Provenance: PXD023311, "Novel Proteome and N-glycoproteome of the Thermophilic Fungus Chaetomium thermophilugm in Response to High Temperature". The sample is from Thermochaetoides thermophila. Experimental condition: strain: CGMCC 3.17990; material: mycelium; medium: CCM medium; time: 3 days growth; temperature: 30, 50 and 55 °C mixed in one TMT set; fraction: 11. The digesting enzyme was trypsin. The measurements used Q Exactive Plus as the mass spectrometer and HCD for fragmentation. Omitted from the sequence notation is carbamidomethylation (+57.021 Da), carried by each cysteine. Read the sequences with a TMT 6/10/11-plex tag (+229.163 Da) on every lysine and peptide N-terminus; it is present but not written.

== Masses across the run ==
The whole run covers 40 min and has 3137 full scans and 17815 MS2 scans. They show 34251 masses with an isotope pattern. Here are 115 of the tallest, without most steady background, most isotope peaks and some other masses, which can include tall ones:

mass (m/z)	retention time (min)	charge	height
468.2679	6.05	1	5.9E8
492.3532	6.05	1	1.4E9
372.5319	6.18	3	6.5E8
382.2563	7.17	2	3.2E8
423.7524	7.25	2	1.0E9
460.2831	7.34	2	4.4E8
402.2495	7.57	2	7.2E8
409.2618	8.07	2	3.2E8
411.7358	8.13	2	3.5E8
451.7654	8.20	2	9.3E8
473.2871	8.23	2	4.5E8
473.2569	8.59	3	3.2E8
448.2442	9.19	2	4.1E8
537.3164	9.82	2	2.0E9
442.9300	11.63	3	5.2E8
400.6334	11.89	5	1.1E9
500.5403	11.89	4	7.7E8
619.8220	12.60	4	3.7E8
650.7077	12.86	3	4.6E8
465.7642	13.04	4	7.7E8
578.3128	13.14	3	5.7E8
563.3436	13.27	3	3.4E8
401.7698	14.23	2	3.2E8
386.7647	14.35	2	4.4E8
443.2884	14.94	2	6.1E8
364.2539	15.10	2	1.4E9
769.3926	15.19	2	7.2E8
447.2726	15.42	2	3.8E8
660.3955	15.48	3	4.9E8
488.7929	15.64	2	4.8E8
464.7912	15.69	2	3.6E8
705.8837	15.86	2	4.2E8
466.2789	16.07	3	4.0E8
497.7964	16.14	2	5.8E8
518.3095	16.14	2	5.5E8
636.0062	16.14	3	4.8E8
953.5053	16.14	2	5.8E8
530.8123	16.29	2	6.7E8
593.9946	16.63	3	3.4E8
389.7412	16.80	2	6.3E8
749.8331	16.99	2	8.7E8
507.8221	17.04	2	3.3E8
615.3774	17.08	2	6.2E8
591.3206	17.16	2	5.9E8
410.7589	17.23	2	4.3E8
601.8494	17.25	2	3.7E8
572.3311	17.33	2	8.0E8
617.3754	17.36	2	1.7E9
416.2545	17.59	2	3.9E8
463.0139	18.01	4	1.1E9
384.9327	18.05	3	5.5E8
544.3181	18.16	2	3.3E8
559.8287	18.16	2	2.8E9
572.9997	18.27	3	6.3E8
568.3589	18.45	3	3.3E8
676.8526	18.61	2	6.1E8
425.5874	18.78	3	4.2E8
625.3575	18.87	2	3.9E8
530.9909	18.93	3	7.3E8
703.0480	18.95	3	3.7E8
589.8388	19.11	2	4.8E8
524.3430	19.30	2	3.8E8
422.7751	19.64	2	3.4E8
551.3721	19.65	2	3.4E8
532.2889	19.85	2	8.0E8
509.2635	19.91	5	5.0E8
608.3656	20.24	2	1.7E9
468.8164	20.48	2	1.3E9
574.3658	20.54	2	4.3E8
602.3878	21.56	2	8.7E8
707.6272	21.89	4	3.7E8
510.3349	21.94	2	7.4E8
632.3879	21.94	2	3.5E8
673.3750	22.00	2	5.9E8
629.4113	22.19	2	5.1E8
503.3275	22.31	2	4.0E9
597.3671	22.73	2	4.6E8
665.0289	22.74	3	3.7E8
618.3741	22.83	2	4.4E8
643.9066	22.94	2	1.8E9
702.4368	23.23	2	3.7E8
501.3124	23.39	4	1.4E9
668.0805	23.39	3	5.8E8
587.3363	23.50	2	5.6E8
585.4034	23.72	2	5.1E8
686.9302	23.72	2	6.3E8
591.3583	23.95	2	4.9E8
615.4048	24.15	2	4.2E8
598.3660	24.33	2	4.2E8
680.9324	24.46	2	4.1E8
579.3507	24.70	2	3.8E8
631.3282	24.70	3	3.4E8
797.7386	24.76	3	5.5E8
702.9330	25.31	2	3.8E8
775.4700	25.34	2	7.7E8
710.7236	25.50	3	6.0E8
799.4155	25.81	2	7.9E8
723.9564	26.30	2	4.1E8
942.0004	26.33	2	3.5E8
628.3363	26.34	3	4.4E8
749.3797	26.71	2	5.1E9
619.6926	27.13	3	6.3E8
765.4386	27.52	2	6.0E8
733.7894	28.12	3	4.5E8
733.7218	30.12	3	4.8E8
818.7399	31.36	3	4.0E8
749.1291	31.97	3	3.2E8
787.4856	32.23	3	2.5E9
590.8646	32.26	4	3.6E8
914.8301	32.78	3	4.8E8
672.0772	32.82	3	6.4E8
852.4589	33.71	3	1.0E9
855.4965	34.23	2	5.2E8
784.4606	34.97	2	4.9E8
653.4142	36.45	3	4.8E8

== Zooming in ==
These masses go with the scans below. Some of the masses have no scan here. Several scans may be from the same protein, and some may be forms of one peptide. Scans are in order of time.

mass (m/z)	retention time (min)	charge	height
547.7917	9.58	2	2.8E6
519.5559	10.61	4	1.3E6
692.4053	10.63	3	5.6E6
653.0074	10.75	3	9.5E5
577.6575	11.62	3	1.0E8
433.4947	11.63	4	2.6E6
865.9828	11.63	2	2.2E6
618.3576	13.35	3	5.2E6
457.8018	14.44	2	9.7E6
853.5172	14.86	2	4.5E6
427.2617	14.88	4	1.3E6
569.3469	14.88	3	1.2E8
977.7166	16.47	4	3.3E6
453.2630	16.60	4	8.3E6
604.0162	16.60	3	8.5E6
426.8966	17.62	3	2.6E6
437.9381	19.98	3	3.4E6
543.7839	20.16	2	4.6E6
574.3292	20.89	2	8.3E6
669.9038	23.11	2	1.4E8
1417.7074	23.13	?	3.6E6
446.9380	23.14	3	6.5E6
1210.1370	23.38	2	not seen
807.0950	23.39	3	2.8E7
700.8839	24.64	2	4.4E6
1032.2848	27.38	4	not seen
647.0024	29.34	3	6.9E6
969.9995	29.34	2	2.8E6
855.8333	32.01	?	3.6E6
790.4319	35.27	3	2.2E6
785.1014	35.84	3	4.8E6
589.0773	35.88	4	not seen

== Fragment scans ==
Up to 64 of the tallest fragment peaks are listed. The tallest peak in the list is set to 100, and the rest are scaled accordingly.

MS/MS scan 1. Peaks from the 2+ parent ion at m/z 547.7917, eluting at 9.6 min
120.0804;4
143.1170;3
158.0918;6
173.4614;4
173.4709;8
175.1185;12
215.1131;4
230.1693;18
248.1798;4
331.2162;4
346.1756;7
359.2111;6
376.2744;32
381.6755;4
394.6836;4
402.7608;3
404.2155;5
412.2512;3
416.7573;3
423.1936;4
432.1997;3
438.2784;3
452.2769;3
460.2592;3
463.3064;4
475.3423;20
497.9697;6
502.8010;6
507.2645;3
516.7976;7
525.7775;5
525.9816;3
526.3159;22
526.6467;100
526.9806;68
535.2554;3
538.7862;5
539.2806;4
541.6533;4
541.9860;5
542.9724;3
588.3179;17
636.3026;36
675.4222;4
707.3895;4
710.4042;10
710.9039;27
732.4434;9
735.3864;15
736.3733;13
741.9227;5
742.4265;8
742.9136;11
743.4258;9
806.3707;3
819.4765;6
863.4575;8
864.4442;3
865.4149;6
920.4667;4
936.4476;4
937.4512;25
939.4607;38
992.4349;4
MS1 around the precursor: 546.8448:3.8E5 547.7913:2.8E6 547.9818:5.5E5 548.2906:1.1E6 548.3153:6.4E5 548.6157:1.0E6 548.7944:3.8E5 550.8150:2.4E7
Sequence: ETQFQGR, 0.99
From: Elongator complex protein 1 (CTHT_0013680, G0S1I1, Chaetomium thermophilum)
Peak annotations: 120.0804 immonium F | 158.0918 y1-NH3 | 175.1185 y1 | 215.1131 y2-NH3 | 230.1693 intact tag | 331.2162 a1 | 359.2111 b1 | 460.2592 b2 | 507.2645 y4 | 538.7862 precursor-H2O++ | 539.2806 precursor-NH3++ | 588.3179 b3 | 707.3895 a4 | 735.3864 b4 | 736.3733 y6 | 920.4667 b6

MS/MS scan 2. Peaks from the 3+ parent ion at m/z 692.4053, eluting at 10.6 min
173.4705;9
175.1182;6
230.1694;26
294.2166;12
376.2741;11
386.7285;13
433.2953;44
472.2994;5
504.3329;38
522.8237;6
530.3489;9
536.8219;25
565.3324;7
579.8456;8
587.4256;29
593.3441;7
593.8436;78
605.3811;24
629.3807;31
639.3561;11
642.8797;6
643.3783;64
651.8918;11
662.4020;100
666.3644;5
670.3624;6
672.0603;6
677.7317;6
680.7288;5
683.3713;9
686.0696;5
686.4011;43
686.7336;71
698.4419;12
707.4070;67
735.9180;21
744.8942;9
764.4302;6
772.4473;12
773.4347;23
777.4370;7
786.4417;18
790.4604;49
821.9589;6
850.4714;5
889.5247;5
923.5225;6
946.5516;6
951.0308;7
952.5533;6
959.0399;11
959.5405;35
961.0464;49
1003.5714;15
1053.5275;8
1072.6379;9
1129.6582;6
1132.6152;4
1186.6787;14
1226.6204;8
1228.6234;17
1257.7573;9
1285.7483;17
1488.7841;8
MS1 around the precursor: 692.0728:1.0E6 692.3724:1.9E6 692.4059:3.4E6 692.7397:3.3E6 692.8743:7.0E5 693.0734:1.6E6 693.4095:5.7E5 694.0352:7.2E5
Sequence: KPTGTEGGVQGTAGK, 0.99
From: Exocyst complex component SEC5 (CTHT_0033650, G0S5U5, Chaetomium thermophilum)
Peak annotations: 230.1694 intact tag | 294.2166 b1++ | 376.2741 y1 | 386.7285 y6-H2O++ | 433.2953 y2 | 472.2994 b5++ | 504.3329 y3 | 536.8219 b6++ | 565.3324 b7++ | 587.4256 b1 | 593.8436 b8++ | 605.3811 y4 | 643.3783 b9++ | 662.4020 y5 | 686.4011 precursor-H2O+++ | 686.7336 precursor-NH3+++ | 707.4070 b10++ | 735.9180 b11++ | 744.8942 y14++ | 772.4473 y6-H2O | 773.4347 y6-NH3 | 777.4370 b12-H2O++ | 786.4417 b12++ | 790.4604 y6 | 821.9589 b13++ | 850.4714 b14++ | 889.5247 y7 | 946.5516 y8 | 1003.5714 y9 | 1072.6379 b6 | 1129.6582 b7 | 1132.6152 y10 | 1186.6787 b8 | 1257.7573 a9 | 1285.7483 b9 | 1488.7841 y14

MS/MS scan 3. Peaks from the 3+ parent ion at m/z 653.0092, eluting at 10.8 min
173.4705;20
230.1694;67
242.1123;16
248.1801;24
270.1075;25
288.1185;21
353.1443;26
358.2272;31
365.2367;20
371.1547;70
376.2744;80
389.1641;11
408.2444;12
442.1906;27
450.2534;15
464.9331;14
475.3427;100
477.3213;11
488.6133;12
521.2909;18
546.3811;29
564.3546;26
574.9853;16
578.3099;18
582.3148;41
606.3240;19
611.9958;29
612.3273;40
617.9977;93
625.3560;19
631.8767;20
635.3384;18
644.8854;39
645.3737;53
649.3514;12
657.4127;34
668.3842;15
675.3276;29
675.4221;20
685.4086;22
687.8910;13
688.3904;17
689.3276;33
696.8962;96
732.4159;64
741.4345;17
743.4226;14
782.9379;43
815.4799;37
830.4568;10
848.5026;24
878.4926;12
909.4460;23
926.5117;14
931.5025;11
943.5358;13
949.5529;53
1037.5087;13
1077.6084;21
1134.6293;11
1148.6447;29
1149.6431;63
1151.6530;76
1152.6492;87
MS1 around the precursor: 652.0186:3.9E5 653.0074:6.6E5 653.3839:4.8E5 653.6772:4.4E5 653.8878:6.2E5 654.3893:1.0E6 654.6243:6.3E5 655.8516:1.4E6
Sequence: none found
Several fragments fit a peptide of similar m/z: QTGNLSTK [z=2] - 376.2744 y1 | 477.3213 y2 | 564.3546 y3 | 743.4226 b5 | 830.4568 b6 | 848.5026 y6 | 931.5025 b7 | 949.5529 y7

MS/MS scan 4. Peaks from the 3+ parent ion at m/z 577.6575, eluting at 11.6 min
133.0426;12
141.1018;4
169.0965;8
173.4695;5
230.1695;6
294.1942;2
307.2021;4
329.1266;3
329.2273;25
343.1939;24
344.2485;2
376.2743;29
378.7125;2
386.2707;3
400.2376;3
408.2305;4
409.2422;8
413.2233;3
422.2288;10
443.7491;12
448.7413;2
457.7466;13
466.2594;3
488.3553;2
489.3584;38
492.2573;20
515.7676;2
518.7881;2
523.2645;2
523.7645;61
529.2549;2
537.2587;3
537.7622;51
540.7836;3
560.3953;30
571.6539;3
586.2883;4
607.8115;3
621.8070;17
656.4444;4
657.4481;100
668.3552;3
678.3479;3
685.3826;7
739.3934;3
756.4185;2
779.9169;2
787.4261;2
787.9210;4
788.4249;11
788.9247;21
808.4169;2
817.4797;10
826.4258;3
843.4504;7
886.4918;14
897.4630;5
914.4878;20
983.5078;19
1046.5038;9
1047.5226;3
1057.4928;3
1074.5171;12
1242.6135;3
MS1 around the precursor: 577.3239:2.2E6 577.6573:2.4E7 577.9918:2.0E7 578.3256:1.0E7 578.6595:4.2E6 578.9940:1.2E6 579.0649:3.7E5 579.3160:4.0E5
Sequence: RPSDASACPALK, 0.99
From: Uncharacterized protein (CTHT_0019290, G0S315, Chaetomium thermophilum)
Peak annotations: 133.0426 immonium C(cam) | 141.1018 internal-PA-CO | 169.0965 internal-PA | 230.1695 intact tag | 329.1266 internal-ACP | 329.2273 y4++ | 343.1939 b4++ | 376.2743 y1 | 378.7125 b5++ | 386.2707 b1 | 409.2422 y5++ | 413.2233 b6-H2O++ | 422.2288 b6++ | 448.7413 b7-H2O++ | 457.7466 b7++ | 489.3584 y2 | 537.7622 b8++ | 560.3953 y3 | 571.6539 precursor-H2O+++ | 586.2883 b9++ | 621.8070 b10++ | 657.4481 y4 | 668.3552 b4-NH3 | 678.3479 b11++ | 685.3826 b4 | 739.3934 b5-NH3 | 756.4185 b5 | 817.4797 y5 | 826.4258 b6-NH3 | 843.4504 b6 | 886.4918 a7 | 897.4630 b7-NH3 | 914.4878 b7 | 1057.4928 b8-NH3 | 1074.5171 b8 | 1242.6135 b10

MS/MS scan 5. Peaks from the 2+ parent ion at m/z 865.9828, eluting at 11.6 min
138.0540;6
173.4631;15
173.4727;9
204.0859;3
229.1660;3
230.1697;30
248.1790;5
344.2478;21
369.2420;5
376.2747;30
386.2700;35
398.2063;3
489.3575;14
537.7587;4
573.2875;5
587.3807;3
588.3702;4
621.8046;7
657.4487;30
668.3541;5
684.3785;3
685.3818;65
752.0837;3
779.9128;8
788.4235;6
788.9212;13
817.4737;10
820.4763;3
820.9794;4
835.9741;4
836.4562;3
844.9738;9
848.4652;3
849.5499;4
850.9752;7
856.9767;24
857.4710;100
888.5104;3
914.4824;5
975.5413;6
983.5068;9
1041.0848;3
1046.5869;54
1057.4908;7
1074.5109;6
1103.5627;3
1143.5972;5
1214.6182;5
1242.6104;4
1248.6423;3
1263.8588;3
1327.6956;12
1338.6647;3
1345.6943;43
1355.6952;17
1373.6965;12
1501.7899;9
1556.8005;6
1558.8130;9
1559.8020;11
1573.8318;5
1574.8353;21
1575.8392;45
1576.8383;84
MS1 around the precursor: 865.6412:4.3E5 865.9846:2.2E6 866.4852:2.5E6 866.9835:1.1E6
Same neutral mass as scan 4, in a different charge state and at about the same time. Shared peaks include that scan's b8, b8++, b10, b10++, y1, y2, y4 and y5.
Sequence: RPSDASACPALK, 0.99
From: Uncharacterized protein (CTHT_0019290, G0S315, Chaetomium thermophilum)
Peak annotations: 230.1697 intact tag | 376.2747 y1 | 386.2700 b1 | 489.3575 y2 | 537.7587 b8++ | 621.8046 b10++ | 657.4487 y4 | 668.3541 b4-NH3 | 685.3818 b4 | 817.4737 y5 | 856.9767 precursor-H2O++ | 857.4710 precursor-NH3++ | 888.5104 y6 | 914.4824 b7 | 975.5413 y7 | 1046.5869 y8 | 1057.4908 b8-NH3 | 1074.5109 b8 | 1143.5972 y9-H2O | 1214.6182 a10 | 1242.6104 b10 | 1248.6423 y10 | 1327.6956 y11-H2O | 1338.6647 b11-NH3 | 1345.6943 y11 | 1355.6952 b11

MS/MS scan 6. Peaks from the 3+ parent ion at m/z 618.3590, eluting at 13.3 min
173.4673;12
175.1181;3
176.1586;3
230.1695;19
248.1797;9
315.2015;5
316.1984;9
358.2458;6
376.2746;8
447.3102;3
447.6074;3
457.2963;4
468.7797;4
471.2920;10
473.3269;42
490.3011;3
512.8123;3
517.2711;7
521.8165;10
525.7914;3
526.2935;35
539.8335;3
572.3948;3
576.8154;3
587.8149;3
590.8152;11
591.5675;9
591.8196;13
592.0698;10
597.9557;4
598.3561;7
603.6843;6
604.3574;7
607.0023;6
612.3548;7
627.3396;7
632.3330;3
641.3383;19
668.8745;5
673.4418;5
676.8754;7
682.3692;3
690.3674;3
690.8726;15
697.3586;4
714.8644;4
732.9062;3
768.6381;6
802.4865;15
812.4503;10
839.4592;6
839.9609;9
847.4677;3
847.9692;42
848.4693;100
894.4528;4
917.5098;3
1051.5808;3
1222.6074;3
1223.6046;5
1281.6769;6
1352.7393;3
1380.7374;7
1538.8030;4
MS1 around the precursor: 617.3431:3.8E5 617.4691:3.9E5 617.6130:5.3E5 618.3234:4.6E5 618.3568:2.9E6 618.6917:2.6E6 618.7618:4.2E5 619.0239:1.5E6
Sequence: GYKEDETVPK, 0.99
From: Glucose-6-phosphate 1-dehydrogenase (CTHT_0057650, G0SCL4, Chaetomium thermophilum)
Peak annotations: 230.1695 intact tag | 376.2746 y1 | 468.7797 b4++ | 473.3269 y2 | 526.2935 b5++ | 572.3948 y3 | 590.8152 b6++ | 612.3548 precursor-H2O+++ | 632.3330 b7-H2O++ | 641.3383 b7++ | 673.4418 y4 | 690.8726 b8++ | 802.4865 y5 | 917.5098 y6 | 1051.5808 b5 | 1281.6769 b7 | 1352.7393 a8 | 1380.7374 b8

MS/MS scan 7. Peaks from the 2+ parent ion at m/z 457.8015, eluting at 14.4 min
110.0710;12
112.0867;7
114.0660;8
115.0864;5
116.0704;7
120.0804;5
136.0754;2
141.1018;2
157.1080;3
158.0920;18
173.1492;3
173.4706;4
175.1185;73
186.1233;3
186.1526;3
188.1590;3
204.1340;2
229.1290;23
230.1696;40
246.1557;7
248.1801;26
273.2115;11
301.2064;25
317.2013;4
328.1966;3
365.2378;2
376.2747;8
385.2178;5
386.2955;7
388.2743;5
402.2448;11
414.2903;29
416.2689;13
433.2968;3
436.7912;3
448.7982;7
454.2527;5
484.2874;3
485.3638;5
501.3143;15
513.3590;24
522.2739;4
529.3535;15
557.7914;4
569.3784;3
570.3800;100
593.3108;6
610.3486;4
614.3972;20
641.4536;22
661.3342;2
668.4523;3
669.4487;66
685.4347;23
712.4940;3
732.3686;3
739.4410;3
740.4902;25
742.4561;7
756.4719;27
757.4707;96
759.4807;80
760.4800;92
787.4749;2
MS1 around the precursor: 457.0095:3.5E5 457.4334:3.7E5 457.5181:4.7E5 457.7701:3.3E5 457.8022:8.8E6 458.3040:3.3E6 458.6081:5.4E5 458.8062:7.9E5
Sequence: ALVGVAR, 0.99
From: Exocyst complex component SEC5 (CTHT_0033650, G0S5U5, Chaetomium thermophilum)
Peak annotations: 112.0867 immonium R-NH3 | 157.1080 y1-H2O | 158.0920 y1-NH3 | 175.1185 y1 | 229.1290 y2-NH3 | 230.1696 intact tag | 246.1557 y2 | 273.2115 a1 | 301.2064 b1 | 328.1966 y3-NH3 | 385.2178 y4-NH3 | 386.2955 a2 | 402.2448 y4 | 414.2903 b2 | 448.7982 precursor-H2O++ | 484.2874 y5-NH3 | 485.3638 a3 | 501.3143 y5 | 513.3590 b3 | 570.3800 b4 | 614.3972 y6 | 641.4536 a5 | 669.4487 b5 | 712.4940 a6 | 740.4902 b6

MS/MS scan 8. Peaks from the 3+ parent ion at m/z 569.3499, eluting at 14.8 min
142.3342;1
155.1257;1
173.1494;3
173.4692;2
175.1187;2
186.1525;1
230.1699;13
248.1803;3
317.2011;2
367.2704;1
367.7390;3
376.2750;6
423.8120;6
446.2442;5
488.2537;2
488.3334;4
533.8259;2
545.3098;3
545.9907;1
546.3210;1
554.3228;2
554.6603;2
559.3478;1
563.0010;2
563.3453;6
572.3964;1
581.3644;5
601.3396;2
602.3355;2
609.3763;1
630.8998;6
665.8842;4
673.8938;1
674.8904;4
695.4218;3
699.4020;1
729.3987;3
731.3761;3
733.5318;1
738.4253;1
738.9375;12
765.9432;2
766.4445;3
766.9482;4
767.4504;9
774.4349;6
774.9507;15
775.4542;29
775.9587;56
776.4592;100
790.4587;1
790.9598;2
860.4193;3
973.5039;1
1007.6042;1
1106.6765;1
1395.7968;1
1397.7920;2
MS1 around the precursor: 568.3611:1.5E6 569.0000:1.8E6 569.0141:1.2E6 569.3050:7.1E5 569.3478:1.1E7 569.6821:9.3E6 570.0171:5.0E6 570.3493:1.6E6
Sequence: SEVGEELKK, 0.90
From: Uncharacterized protein (CTHT_0019290, G0S315, Chaetomium thermophilum)
Peak annotations: 230.1699 intact tag | 317.2011 b1 | 367.2704 y2++ | 376.2750 y1 | 423.8120 y3++ | 446.2442 b2 | 488.3334 y4++ | 545.3098 b3 | 563.3453 precursor-H2O+++ | 581.3644 y6++ | 602.3355 b4 | 630.8998 y7++ | 665.8842 b8++ | 695.4218 y8++ | 731.3761 b5 | 733.5318 y2 | 860.4193 b6 | 973.5039 b7

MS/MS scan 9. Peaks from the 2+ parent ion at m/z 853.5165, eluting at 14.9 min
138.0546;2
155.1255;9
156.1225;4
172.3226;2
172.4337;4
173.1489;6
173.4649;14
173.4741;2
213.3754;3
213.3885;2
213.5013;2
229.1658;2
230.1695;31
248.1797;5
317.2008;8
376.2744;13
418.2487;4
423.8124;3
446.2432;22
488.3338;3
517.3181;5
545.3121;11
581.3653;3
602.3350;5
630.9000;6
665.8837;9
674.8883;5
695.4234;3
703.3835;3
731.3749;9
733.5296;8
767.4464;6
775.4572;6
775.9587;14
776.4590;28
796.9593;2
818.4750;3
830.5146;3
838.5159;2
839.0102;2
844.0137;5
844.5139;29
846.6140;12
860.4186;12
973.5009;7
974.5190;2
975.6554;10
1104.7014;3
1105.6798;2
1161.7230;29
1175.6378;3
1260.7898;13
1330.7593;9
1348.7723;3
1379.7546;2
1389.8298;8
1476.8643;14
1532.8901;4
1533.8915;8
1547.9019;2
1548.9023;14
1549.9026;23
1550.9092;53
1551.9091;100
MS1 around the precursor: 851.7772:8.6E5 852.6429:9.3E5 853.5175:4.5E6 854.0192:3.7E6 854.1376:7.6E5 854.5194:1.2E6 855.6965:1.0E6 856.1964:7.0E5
The same neutral mass as scan 8, in a different charge state and at about the same time. The peaks in common include scan 8's b7, b8++, y1, y2, y4++, y6++, y7++ and y8++.
Sequence: SEVGEELKK, 0.99
From: Uncharacterized protein (CTHT_0019290, G0S315, Chaetomium thermophilum)
Peak annotations: 230.1695 intact tag | 317.2008 b1 | 376.2744 y1 | 418.2487 a2 | 446.2432 b2 | 488.3338 y4++ | 517.3181 a3 | 545.3121 b3 | 581.3653 y6++ | 602.3350 b4 | 630.9000 y7++ | 665.8837 b8++ | 695.4234 y8++ | 703.3835 a5 | 731.3749 b5 | 733.5296 y2 | 844.5139 precursor-H2O++ | 846.6140 y3 | 860.4186 b6 | 973.5009 b7 | 975.6554 y4 | 1104.7014 y5 | 1161.7230 y6 | 1260.7898 y7 | 1330.7593 b8 | 1389.8298 y8

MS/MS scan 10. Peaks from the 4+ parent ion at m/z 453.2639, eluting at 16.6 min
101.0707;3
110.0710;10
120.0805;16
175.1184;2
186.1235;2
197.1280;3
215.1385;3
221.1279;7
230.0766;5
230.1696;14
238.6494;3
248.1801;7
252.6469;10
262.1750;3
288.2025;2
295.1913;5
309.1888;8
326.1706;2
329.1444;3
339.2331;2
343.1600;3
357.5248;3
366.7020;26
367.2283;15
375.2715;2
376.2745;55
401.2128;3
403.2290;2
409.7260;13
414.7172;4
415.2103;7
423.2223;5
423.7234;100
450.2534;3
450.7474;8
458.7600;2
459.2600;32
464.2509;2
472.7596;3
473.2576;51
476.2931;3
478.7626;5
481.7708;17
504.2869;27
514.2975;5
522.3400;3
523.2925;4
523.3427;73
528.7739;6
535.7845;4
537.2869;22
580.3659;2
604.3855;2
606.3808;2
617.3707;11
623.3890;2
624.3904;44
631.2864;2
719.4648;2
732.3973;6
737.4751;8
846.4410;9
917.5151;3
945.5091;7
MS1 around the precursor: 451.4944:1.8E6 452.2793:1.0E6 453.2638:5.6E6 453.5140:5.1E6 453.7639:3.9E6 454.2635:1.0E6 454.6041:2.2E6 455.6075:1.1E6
Sequence: HHIDNVQITFK, 0.99
From: Glucose-6-phosphate 1-dehydrogenase (CTHT_0057650, G0SCL4, Chaetomium thermophilum)
Peak annotations: 101.0707 immonium Q | 110.0710 immonium H | 120.0805 immonium F | 197.1280 internal-IT-H2O | 215.1385 internal-IT | 230.0766 internal-DN | 230.1696 intact tag | 252.6469 b2++ | 262.1750 y2++ | 309.1888 b3++ | 329.1444 internal-DNV | 339.2331 a1 | 343.1600 internal-IDN | 366.7020 b4++ | 367.2283 b1 | 376.2745 y1 | 414.7172 b5-H2O++ | 415.2103 b5-NH3++ | 423.7234 b5++ | 464.2509 b6-H2O++ | 473.2576 b6++ | 476.2931 a2 | 504.2869 b2 | 523.3427 y2 | 528.7739 b7-NH3++ | 537.2869 b7++ | 606.3808 y3-H2O | 617.3707 b3 | 624.3904 y3 | 719.4648 y4-H2O | 732.3973 b4 | 737.4751 y4 | 846.4410 b5 | 917.5151 a6 | 945.5091 b6

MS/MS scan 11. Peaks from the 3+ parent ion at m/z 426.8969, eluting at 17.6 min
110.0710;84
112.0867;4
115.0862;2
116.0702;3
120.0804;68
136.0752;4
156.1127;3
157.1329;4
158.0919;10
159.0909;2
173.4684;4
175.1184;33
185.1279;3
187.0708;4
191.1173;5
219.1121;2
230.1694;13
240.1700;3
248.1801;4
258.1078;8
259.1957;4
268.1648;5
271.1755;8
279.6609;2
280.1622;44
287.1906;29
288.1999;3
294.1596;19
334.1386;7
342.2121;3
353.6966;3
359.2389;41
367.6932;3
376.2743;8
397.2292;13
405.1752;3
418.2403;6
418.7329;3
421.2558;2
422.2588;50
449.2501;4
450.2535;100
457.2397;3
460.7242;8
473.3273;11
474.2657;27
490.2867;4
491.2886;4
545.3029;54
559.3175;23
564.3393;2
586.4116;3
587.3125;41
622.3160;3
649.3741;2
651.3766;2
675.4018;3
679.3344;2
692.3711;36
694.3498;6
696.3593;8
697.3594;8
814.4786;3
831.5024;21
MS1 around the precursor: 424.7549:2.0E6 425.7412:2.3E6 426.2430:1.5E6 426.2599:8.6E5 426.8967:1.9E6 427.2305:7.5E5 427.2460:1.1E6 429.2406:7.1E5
Sequence: GYHFADALR, 0.99
From: Elongator complex protein 1 (CTHT_0013680, G0S1I1, Chaetomium thermophilum)
Peak annotations: 110.0710 immonium H | 112.0867 immonium R-NH3 | 120.0804 immonium F | 136.0752 immonium Y | 157.1329 internal-AL-CO | 158.0919 y1-NH3 | 175.1184 y1 | 185.1279 internal-AL | 187.0708 internal-AD | 191.1173 internal-FA-CO | 219.1121 internal-FA | 230.1694 intact tag | 258.1078 internal-ADA | 259.1957 a1 | 271.1755 y2-NH3 | 287.1906 b1 | 288.1999 y2 | 294.1596 b3++ | 334.1386 internal-FAD | 342.2121 y3-NH3 | 359.2389 y3 | 367.6932 b4++ | 405.1752 internal-FADA | 422.2588 a2 | 450.2535 b2 | 457.2397 y4-NH3 | 460.7242 b6++ | 474.2657 y4 | 545.3029 y5 | 559.3175 a3 | 587.3125 b3 | 692.3711 y6

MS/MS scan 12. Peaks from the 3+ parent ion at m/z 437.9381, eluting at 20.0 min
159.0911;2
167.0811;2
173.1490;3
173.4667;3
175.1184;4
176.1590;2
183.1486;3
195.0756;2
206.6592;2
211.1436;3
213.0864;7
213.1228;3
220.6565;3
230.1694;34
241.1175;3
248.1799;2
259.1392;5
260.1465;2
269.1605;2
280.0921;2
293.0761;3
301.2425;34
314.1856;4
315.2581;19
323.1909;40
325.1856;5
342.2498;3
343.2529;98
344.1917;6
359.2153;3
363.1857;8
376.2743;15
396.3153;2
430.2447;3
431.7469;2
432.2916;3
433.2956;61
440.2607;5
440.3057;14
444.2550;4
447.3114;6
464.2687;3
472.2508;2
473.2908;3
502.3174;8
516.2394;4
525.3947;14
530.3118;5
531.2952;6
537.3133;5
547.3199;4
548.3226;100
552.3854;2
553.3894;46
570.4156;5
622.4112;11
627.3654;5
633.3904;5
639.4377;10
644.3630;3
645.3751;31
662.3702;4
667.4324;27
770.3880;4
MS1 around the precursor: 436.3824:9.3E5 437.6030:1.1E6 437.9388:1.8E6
Sequence: unassigned

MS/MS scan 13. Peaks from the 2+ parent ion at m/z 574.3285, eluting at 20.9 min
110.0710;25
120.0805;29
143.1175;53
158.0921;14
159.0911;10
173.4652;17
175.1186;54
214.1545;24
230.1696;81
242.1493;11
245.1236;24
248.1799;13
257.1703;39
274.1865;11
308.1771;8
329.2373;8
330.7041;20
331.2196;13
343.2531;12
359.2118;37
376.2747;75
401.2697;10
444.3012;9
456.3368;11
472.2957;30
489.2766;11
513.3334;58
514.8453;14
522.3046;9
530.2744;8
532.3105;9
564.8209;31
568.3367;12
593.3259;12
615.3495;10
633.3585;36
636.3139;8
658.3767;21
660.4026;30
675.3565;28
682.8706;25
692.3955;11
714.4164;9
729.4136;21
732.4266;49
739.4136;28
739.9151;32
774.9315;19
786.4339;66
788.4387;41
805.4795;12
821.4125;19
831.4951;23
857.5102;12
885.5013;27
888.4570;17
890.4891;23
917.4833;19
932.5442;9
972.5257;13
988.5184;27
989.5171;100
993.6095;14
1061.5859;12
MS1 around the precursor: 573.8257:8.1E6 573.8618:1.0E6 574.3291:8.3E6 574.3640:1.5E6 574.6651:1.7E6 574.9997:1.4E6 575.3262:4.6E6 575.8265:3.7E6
Sequence: EIWAGVSR isolated at M+1, 0.99
From: DNA/RNA-binding domain-containing protein (CTHT_0014880, G0S1U8, Chaetomium thermophilum)
Peak annotations: 158.0921 y1-NH3 | 159.0911 immonium W | 175.1186 y1 | 230.1696 intact tag | 245.1236 y2-NH3 | 331.2196 a1 | 359.2118 b1 | 444.3012 a2 | 472.2957 b2 | 489.2766 y5 | 564.8209 precursor-H2O++ | 658.3767 b3 | 675.3565 y6 | 729.4136 b4 | 786.4339 b5 | 788.4387 y7 | 857.5102 a6 | 885.5013 b6 | 972.5257 b7

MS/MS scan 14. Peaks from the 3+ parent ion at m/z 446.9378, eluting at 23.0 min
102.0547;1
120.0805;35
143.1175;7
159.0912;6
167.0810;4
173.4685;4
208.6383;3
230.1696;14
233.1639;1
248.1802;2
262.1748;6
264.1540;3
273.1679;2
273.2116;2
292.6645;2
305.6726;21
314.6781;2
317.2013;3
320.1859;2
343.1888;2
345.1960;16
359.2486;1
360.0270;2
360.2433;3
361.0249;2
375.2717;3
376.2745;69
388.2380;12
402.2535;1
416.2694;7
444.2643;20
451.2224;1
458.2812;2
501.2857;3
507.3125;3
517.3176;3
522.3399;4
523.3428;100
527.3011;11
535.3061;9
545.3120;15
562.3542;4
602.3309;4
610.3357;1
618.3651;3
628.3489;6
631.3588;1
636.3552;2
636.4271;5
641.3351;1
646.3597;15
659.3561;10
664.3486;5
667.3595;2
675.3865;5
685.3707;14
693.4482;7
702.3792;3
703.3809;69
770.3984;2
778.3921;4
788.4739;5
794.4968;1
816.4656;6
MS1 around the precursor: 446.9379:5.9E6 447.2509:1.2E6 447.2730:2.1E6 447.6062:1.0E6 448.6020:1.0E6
Sequence: DVTTGIFK, 0.99
From: Glucose-6-phosphate 1-dehydrogenase (CTHT_0057650, G0SCL4, Chaetomium thermophilum)
Peak annotations: 120.0805 immonium F | 230.1696 intact tag | 262.1748 y2++ | 317.2013 a1 | 345.1960 b1 | 359.2486 y1-NH3 | 376.2745 y1 | 416.2694 a2 | 444.2643 b2 | 517.3176 a3 | 523.3428 y2 | 527.3011 b3-H2O | 545.3120 b3 | 618.3651 a4 | 628.3489 b4-H2O | 636.4271 y3 | 646.3597 b4 | 675.3865 a5 | 685.3707 b5-H2O | 693.4482 y4 | 703.3809 b5 | 788.4739 a6 | 794.4968 y5 | 816.4656 b6

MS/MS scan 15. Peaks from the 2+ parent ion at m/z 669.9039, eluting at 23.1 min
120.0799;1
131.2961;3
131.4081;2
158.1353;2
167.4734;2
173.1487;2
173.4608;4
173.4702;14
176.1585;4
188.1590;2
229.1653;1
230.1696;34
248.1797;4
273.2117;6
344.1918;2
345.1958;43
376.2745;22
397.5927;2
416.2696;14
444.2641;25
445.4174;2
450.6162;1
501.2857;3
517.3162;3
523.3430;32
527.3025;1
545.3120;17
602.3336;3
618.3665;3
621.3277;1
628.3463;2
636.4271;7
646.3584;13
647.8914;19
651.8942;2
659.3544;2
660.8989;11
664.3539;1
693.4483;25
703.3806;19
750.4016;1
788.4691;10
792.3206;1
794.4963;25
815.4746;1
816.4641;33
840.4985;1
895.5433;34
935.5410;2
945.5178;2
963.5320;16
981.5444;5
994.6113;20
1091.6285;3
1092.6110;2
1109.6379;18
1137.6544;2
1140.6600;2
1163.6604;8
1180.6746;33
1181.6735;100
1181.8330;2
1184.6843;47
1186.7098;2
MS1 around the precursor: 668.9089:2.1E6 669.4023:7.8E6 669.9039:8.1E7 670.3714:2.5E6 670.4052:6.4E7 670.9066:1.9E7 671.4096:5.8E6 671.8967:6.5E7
Same neutral mass as scan 14, at another charge and at about the same time. Shared peaks include scan 14's b4, b5, b6, y1, y2, y3, y4 and y5.
Sequence: DVTTGIFK, 0.99
From: Glucose-6-phosphate 1-dehydrogenase (CTHT_0057650, G0SCL4, Chaetomium thermophilum)
Peak annotations: 120.0799 immonium F | 230.1696 intact tag | 345.1958 b1 | 376.2745 y1 | 416.2696 a2 | 444.2641 b2 | 517.3162 a3 | 523.3430 y2 | 527.3025 b3-H2O | 545.3120 b3 | 618.3665 a4 | 628.3463 b4-H2O | 636.4271 y3 | 646.3584 b4 | 660.8989 precursor-H2O++ | 693.4483 y4 | 703.3806 b5 | 788.4691 a6 | 794.4963 y5 | 816.4641 b6 | 895.5433 y6 | 935.5410 a7 | 945.5178 b7-H2O | 963.5320 b7 | 994.6113 y7

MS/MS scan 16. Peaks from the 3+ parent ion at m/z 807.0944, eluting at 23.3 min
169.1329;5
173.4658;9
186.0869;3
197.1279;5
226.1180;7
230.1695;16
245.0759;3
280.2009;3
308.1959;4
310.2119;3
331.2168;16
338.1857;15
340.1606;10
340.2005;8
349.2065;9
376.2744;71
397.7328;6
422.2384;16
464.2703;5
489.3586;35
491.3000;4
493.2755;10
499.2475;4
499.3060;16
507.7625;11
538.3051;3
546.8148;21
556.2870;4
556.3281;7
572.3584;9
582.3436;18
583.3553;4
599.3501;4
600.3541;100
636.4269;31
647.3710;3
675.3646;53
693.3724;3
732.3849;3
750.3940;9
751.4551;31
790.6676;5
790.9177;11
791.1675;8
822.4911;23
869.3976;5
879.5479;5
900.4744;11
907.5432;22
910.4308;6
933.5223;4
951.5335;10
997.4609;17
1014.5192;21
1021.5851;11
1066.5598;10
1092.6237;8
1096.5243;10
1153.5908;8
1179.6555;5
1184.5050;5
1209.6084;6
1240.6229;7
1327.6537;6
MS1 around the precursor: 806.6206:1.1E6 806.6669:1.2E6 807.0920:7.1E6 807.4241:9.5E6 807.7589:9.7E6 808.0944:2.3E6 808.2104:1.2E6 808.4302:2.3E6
Sequence: TPATPPINASSSDEADFIK, 0.99
From: ATP synthase subunit K, mitochondrial (CTHT_0036790, G0S7L8, Chaetomium thermophilum)
Peak annotations: 186.0869 internal-NA | 230.1695 intact tag | 245.0759 internal-DE | 308.1959 internal-PPI | 331.2168 b1 | 376.2744 y1 | 422.2384 internal-PPIN | 489.3586 y2 | 493.2755 internal-PPINA | 499.3060 b3 | 572.3584 a4 | 582.3436 b4-H2O | 600.3541 b4 | 636.4269 y3 | 751.4551 y4 | 822.4911 y5 | 879.5479 a7 | 907.5432 b7 | 933.5223 y6-H2O | 951.5335 y6 | 1021.5851 b8 | 1066.5598 y7 | 1092.6237 b9 | 1153.5908 y8 | 1179.6555 b10 | 1240.6229 y9 | 1327.6537 y10

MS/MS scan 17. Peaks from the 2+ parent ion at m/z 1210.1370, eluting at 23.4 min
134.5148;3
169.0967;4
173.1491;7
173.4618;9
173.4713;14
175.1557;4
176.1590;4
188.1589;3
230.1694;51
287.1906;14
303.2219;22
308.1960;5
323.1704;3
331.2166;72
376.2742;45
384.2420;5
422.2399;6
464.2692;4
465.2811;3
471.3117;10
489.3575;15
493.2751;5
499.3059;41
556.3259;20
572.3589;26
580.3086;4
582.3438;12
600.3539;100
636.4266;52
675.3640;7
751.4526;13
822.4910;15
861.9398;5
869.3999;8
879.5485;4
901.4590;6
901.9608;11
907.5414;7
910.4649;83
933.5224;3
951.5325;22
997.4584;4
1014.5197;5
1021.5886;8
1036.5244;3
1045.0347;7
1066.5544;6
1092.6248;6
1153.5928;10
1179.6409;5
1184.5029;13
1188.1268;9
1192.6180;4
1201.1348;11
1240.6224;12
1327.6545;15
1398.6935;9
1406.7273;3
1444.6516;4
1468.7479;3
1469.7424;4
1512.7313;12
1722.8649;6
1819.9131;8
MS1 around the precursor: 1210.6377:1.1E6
The same neutral mass as scan 16, in a different charge state and at about the same time. Shared peaks include that scan's y3, y4, y5, y6, y7, y8, y9 and y10.
Sequence: TPATPPINASSSDEADFIK, 0.99
From: ATP synthase subunit K, mitochondrial (CTHT_0036790, G0S7L8, Chaetomium thermophilum)
Peak annotations: 169.0967 internal-PA | 230.1694 intact tag | 303.2219 a1 | 308.1960 internal-PPI | 331.2166 b1 | 376.2742 y1 | 422.2399 internal-PPIN | 471.3117 a3 | 489.3575 y2 | 493.2751 internal-PPINA | 499.3059 b3 | 572.3589 a4 | 580.3086 internal-PPINAS | 582.3438 b4-H2O | 600.3539 b4 | 636.4266 y3 | 751.4526 y4 | 822.4910 y5 | 861.9398 y14++ | 879.5485 a7 | 901.4590 y15-H2O++ | 901.9608 y15-H2O++ isotope | 907.5414 b7 | 910.4649 y15++ | 933.5224 y6-H2O | 951.5325 y6 | 1021.5886 b8 | 1036.5244 y18-NH3++ | 1045.0347 y18++ | 1066.5544 y7 | 1092.6248 b9 | 1153.5928 y8 | 1201.1348 precursor-H2O++ | 1240.6224 y9 | 1327.6545 y10 | 1398.6935 y11 | 1468.7479 b13 | 1469.7424 b13 isotope | 1512.7313 y12 | 1722.8649 y14 | 1819.9131 y15

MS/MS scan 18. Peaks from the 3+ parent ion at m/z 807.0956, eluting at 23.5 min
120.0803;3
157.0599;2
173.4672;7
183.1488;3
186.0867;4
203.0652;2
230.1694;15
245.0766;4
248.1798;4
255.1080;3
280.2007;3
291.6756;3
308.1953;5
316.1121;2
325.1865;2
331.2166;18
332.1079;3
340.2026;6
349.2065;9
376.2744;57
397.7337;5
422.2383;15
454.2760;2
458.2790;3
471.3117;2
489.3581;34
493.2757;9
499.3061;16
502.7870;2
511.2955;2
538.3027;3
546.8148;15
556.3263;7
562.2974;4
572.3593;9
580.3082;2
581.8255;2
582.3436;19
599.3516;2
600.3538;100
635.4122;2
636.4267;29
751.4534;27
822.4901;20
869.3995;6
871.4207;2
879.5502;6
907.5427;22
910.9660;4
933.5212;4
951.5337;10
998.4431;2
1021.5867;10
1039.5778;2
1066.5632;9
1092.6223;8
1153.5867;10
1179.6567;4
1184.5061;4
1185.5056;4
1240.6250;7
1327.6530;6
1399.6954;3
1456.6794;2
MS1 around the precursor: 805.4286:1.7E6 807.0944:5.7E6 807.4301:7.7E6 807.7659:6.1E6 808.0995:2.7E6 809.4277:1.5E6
The same precursor as scan 16 and at about the same time. Recurring here: that scan's y3, y4, y5, y6, y7, y8, y9 and y10.
Sequence: TPATPPINASSSDEADFIK, 0.99
From: ATP synthase subunit K, mitochondrial (CTHT_0036790, G0S7L8, Chaetomium thermophilum)
Peak annotations: 120.0803 immonium F | 186.0867 internal-NA | 203.0652 internal-SD | 230.1694 intact tag | 245.0766 internal-DE | 308.1953 internal-PPI | 316.1121 internal-DEA | 325.1865 internal-PIN | 331.2166 b1 | 332.1079 internal-SDE | 376.2744 y1 | 422.2383 internal-PPIN | 471.3117 a3 | 489.3581 y2 | 493.2757 internal-PPINA | 499.3061 b3 | 572.3593 a4 | 580.3082 internal-PPINAS | 582.3436 b4-H2O | 600.3538 b4 | 636.4267 y3 | 751.4534 y4 | 822.4901 y5 | 879.5502 a7 | 907.5427 b7 | 933.5212 y6-H2O | 951.5337 y6 | 1021.5867 b8 | 1066.5632 y7 | 1092.6223 b9 | 1153.5867 y8 | 1179.6567 b10 | 1240.6250 y9 | 1327.6530 y10

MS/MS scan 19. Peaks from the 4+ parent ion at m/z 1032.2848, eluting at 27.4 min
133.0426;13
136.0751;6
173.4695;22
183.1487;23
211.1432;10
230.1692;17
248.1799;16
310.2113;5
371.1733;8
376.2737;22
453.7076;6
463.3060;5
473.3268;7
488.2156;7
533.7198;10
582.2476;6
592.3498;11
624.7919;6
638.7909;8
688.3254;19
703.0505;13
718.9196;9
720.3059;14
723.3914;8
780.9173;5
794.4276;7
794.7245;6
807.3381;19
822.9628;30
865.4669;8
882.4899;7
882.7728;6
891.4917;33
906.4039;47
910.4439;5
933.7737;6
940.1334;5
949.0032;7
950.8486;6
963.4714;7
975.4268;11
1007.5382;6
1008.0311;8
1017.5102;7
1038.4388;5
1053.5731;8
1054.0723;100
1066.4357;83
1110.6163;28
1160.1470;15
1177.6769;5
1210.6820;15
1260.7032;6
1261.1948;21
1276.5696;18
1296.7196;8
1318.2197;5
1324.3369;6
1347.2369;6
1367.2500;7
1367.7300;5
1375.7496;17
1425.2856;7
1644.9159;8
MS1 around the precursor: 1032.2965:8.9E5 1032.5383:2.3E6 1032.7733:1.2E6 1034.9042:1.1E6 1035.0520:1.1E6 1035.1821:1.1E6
Sequence: EMDDSVCPIVGTATTVLPLDHPQLEGKEEEK isolated at M+1, 0.99
From: Uncharacterized protein (CTHT_0019290, G0S315, Chaetomium thermophilum)
Peak annotations: 133.0426 immonium C(cam) | 183.1487 internal-PI-CO | 211.1432 internal-PI | 230.1692 intact tag | 310.2113 internal-PIV | 371.1733 internal-CPI | 376.2737 y1 | 703.0505 y14+++ | 720.3059 b4 | 807.3381 b5 | 822.9628 y10++ | 882.4899 y11-H2O++ | 891.4917 y11++ | 906.4039 b6 | 949.0032 y12++ | 1038.4388 a7 | 1054.0723 y14++ | 1066.4357 b7 | 1110.6163 y15++ | 1160.1470 y16++ | 1177.6769 y6 | 1210.6820 y17++ | 1261.1948 y18++ | 1276.5696 b9 | 1296.7196 y19++ | 1347.2369 y20++ | 1375.7496 y21++ | 1425.2856 y22++ | 1644.9159 y10

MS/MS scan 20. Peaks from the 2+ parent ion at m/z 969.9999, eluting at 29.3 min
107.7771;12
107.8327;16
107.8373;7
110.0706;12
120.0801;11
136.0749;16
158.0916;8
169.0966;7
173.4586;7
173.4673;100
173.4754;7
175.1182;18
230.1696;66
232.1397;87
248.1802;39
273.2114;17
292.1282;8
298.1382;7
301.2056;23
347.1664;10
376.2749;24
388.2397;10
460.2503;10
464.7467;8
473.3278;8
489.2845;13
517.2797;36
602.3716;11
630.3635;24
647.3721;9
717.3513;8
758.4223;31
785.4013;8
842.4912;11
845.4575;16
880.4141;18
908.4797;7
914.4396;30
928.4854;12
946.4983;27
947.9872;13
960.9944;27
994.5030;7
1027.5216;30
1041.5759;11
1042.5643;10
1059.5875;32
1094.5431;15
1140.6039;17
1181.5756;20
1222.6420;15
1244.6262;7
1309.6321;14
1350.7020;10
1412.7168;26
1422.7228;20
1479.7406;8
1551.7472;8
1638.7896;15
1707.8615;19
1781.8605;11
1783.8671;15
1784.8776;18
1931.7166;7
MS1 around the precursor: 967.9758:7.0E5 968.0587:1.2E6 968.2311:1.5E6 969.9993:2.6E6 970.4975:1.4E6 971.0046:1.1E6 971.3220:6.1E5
Sequence: ASELQSTIYQELDGR, 0.99
From: Exocyst complex component SEC5 (CTHT_0033650, G0S5U5, Chaetomium thermophilum)
Peak annotations: 136.0749 immonium Y | 158.0916 y1-NH3 | 175.1182 y1 | 230.1696 intact tag | 232.1397 y2 | 273.2114 a1 | 292.1282 internal-YQ | 301.2056 b1 | 347.1664 y3 | 388.2397 b2 | 460.2503 y4 | 489.2845 a3 | 517.2797 b3 | 602.3716 a4 | 630.3635 b4 | 717.3513 y6 | 758.4223 b5 | 845.4575 b6 | 880.4141 y7 | 928.4854 b7-H2O | 946.4983 b7 | 960.9944 precursor-H2O++ | 1041.5759 b8-H2O | 1042.5643 b8-NH3 | 1059.5875 b8 | 1094.5431 y9 | 1181.5756 y10 | 1222.6420 b9 | 1309.6321 y11 | 1350.7020 b10 | 1422.7228 y12 | 1479.7406 b11 | 1551.7472 y13 | 1638.7896 y14 | 1707.8615 b13

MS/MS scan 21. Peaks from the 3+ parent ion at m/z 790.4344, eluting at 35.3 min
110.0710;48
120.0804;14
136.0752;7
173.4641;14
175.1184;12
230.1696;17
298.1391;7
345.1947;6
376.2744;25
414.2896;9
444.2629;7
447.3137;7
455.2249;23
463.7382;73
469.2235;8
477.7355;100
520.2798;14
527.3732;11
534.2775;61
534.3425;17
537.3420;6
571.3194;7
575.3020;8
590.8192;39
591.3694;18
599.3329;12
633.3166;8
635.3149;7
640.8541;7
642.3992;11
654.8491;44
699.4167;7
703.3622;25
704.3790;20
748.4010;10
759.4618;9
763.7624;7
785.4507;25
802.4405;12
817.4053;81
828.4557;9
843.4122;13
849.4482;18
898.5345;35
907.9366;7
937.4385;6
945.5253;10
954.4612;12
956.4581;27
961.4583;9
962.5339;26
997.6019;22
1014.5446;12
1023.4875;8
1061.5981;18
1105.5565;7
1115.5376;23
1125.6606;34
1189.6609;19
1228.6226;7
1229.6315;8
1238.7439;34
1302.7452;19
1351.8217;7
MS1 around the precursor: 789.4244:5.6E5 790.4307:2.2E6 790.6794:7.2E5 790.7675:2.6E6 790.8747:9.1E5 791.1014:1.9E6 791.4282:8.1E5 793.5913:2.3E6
Sequence: DVMQNHLLQVLTLLAM(+15.99)ER, 0.99
From: Glucose-6-phosphate 1-dehydrogenase (CTHT_0057650, G0SCL4, Chaetomium thermophilum)
Peak annotations: 110.0710 immonium H | 175.1184 y1 | 230.1696 intact tag | 345.1947 b1 | 444.2629 b2 | 469.2235 b6-NH3++ | 477.7355 b6++ | 534.2775 b7++ | 571.3194 y5-CH4SO | 575.3020 b3 | 590.8192 b8++ | 635.3149 y5 | 654.8491 b9++ | 699.4167 y12-H2O++ | 703.3622 b4 | 704.3790 b10++ | 748.4010 y6 | 785.4507 y7-CH4SO | 802.4405 b12-H2O++ | 817.4053 b5 | 849.4482 y7 | 898.5345 y8-CH4SO | 937.4385 b6-NH3 | 954.4612 b6 | 962.5339 y8 | 997.6019 y9-CH4SO | 1061.5981 y9 | 1125.6606 y10-CH4SO | 1189.6609 y10 | 1238.7439 y11-CH4SO | 1302.7452 y11 | 1351.8217 y12-CH4SO

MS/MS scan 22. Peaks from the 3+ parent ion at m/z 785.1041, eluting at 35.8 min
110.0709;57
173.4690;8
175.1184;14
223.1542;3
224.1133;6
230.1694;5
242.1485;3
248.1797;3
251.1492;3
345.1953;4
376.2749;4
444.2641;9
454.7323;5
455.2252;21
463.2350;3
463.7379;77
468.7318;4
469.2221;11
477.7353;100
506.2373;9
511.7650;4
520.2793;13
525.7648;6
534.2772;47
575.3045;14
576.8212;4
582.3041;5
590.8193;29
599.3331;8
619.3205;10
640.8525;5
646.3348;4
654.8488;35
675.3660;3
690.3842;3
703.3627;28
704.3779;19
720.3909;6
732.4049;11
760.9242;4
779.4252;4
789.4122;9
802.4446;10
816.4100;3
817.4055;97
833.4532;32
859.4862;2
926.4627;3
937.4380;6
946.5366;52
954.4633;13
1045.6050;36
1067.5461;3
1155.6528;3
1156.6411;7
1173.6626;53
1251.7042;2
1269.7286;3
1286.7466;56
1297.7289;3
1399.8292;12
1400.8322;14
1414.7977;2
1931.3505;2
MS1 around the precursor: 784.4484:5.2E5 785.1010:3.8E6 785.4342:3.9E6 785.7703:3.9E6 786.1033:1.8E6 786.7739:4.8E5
Compared with scan 21, this peptide measures about 15.99 Da lighter. Recurring here: scan 21's b5, b6, b6++, b7++, b8++, b9++, b10++ and y1. Shifted by that mass: that scan's y5 to 619.3205, y6 to 732.4049, y7 to 833.4532, y8 to 946.5366, y9 to 1045.6050.
Sequence: DVMQNHLLQVLTLLAMER, 0.99
From: Glucose-6-phosphate 1-dehydrogenase (CTHT_0057650, G0SCL4, Chaetomium thermophilum)
Peak annotations: 110.0709 immonium H | 175.1184 y1 | 223.1542 internal-HL-CO | 230.1694 intact tag | 242.1485 internal-LQ | 251.1492 internal-HL | 345.1953 b1 | 444.2641 b2 | 468.7318 b6-H2O++ | 469.2221 b6-NH3++ | 477.7353 b6++ | 506.2373 y4 | 525.7648 b7-NH3++ | 534.2772 b7++ | 575.3045 b3 | 582.3041 b8-NH3++ | 590.8193 b8++ | 619.3205 y5 | 646.3348 b9-NH3++ | 654.8488 b9++ | 675.3660 a4 | 703.3627 b4 | 704.3779 b10++ | 732.4049 y6 | 760.9242 b11++ | 779.4252 precursor-NH3+++ | 789.4122 a5 | 802.4446 b12-H2O++ | 817.4055 b5 | 833.4532 y7 | 926.4627 a6 | 937.4380 b6-NH3 | 946.5366 y8 | 954.4633 b6 | 1045.6050 y9 | 1067.5461 b7 | 1155.6528 y10-H2O | 1156.6411 y10-NH3 | 1173.6626 y10 | 1269.7286 y11-NH3 | 1286.7466 y11 | 1399.8292 y12 | 1400.8322 y12 isotope

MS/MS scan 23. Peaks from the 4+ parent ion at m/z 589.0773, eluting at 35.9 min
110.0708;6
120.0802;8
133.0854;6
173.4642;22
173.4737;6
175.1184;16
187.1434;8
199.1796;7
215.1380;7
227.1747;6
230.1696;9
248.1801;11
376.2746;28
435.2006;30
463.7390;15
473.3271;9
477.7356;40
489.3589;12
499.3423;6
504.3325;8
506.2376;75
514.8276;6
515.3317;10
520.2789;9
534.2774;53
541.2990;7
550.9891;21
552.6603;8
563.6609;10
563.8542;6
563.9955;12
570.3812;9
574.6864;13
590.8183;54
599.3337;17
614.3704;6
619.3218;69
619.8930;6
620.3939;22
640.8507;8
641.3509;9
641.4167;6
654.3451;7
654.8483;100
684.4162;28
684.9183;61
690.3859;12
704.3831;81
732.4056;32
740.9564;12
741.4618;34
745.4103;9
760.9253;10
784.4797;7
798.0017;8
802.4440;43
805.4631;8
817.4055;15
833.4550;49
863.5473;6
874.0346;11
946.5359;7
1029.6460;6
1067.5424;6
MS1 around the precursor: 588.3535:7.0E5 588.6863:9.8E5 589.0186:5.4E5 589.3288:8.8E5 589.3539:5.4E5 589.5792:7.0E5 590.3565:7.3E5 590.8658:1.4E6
Same neutral mass as scan 22, in a different charge state and at about the same time. The peaks in common include that scan's b10++, b11++, y1, y4, y5, y6, y7 and y8.
Sequence: DVMQNHLLQVLTLLAMER, 0.99
From: Glucose-6-phosphate 1-dehydrogenase (CTHT_0057650, G0SCL4, Chaetomium thermophilum)
Peak annotations: 110.0708 immonium H | 175.1184 y1 | 187.1434 internal-LT-CO | 199.1796 internal-LL-CO | 215.1380 internal-LT | 227.1747 internal-LL | 230.1696 intact tag | 435.2006 y3 | 477.7356 b6++ | 506.2376 y4 | 534.2774 b7++ | 590.8183 b8++ | 619.3218 y5 | 654.8483 b9++ | 704.3831 b10++ | 732.4056 y6 | 760.9253 b11++ | 802.4440 b12-H2O++ | 817.4055 b5 | 833.4550 y7 | 946.5359 y8 | 1067.5424 b7

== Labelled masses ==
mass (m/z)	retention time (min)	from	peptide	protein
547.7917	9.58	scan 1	ETQFQGR	Elongator complex protein 1 (G0S1I1)
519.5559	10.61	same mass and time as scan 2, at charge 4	KPTGTEGGVQGTAGK	Exocyst complex component SEC5 (G0S5U5)
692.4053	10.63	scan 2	KPTGTEGGVQGTAGK	Exocyst complex component SEC5 (G0S5U5)
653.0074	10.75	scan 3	unknown	-
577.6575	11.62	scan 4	RPSDASACPALK	Uncharacterized protein (G0S315)
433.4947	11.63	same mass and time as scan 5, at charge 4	RPSDASACPALK	Uncharacterized protein (G0S315)
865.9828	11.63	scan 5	RPSDASACPALK	Uncharacterized protein (G0S315)
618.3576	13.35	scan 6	GYKEDETVPK	Glucose-6-phosphate 1-dehydrogenase (G0SCL4)
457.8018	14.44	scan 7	ALVGVAR	Exocyst complex component SEC5 (G0S5U5)
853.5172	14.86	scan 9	SEVGEELKK	Uncharacterized protein (G0S315)
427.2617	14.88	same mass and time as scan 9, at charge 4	SEVGEELKK	Uncharacterized protein (G0S315)
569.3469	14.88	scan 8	SEVGEELKK	Uncharacterized protein (G0S315)
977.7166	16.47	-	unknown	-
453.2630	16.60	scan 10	HHIDNVQITFK	Glucose-6-phosphate 1-dehydrogenase (G0SCL4)
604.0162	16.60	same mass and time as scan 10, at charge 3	HHIDNVQITFK	Glucose-6-phosphate 1-dehydrogenase (G0SCL4)
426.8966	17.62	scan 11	GYHFADALR	Elongator complex protein 1 (G0S1I1)
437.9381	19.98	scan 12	unknown	-
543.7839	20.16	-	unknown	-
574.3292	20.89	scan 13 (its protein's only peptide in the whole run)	EIWAGVSR isolated at M+1	DNA/RNA-binding domain-containing protein (G0S1U8) (rests on one peptide)
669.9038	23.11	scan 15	DVTTGIFK	Glucose-6-phosphate 1-dehydrogenase (G0SCL4)
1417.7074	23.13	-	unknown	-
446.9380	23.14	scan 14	DVTTGIFK	Glucose-6-phosphate 1-dehydrogenase (G0SCL4)
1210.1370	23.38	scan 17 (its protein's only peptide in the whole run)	TPATPPINASSSDEADFIK	ATP synthase subunit K, mitochondrial (G0S7L8) (rests on one peptide)
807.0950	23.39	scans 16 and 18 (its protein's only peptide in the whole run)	TPATPPINASSSDEADFIK	ATP synthase subunit K, mitochondrial (G0S7L8) (rests on one peptide)
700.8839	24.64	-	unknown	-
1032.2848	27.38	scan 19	EMDDSVCPIVGTATTVLPLDHPQLEGKEEEK isolated at M+1	Uncharacterized protein (G0S315)
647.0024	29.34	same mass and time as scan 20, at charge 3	ASELQSTIYQELDGR	Exocyst complex component SEC5 (G0S5U5)
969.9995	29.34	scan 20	ASELQSTIYQELDGR	Exocyst complex component SEC5 (G0S5U5)
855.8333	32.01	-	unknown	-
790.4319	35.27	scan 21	DVMQNHLLQVLTLLAM(+15.99)ER	Glucose-6-phosphate 1-dehydrogenase (G0SCL4)
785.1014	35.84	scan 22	DVMQNHLLQVLTLLAMER	Glucose-6-phosphate 1-dehydrogenase (G0SCL4)
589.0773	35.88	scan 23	DVMQNHLLQVLTLLAMER	Glucose-6-phosphate 1-dehydrogenase (G0SCL4)

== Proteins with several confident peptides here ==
- Scans 1 and 11: 2 peptides of Elongator complex protein 1 (CTHT_0013680, G0S1I1, Chaetomium thermophilum). These scans cover residues 201-207 and 1068-1076 of its 1329 residues.
- Scans 2, 7 and 20: 3 peptides of Exocyst complex component SEC5 (CTHT_0033650, G0S5U5, Chaetomium thermophilum). These scans cover residues 639-645, 955-969 and 1008-1022 of its 1027 residues.
- Scans 4, 5, 8, 9 and 19: 3 peptides of Uncharacterized protein (CTHT_0019290, G0S315, Chaetomium thermophilum). These scans cover residues 61-72, 83-113 and 153-161 of its 166 residues.
- Scans 6, 10, 14, 15, 21, 22 and 23: 4 peptides of Glucose-6-phosphate 1-dehydrogenase (CTHT_0057650, G0SCL4, Chaetomium thermophilum). These scans cover residues 215-225, 245-262, 305-314 and 359-366 of its 576 residues.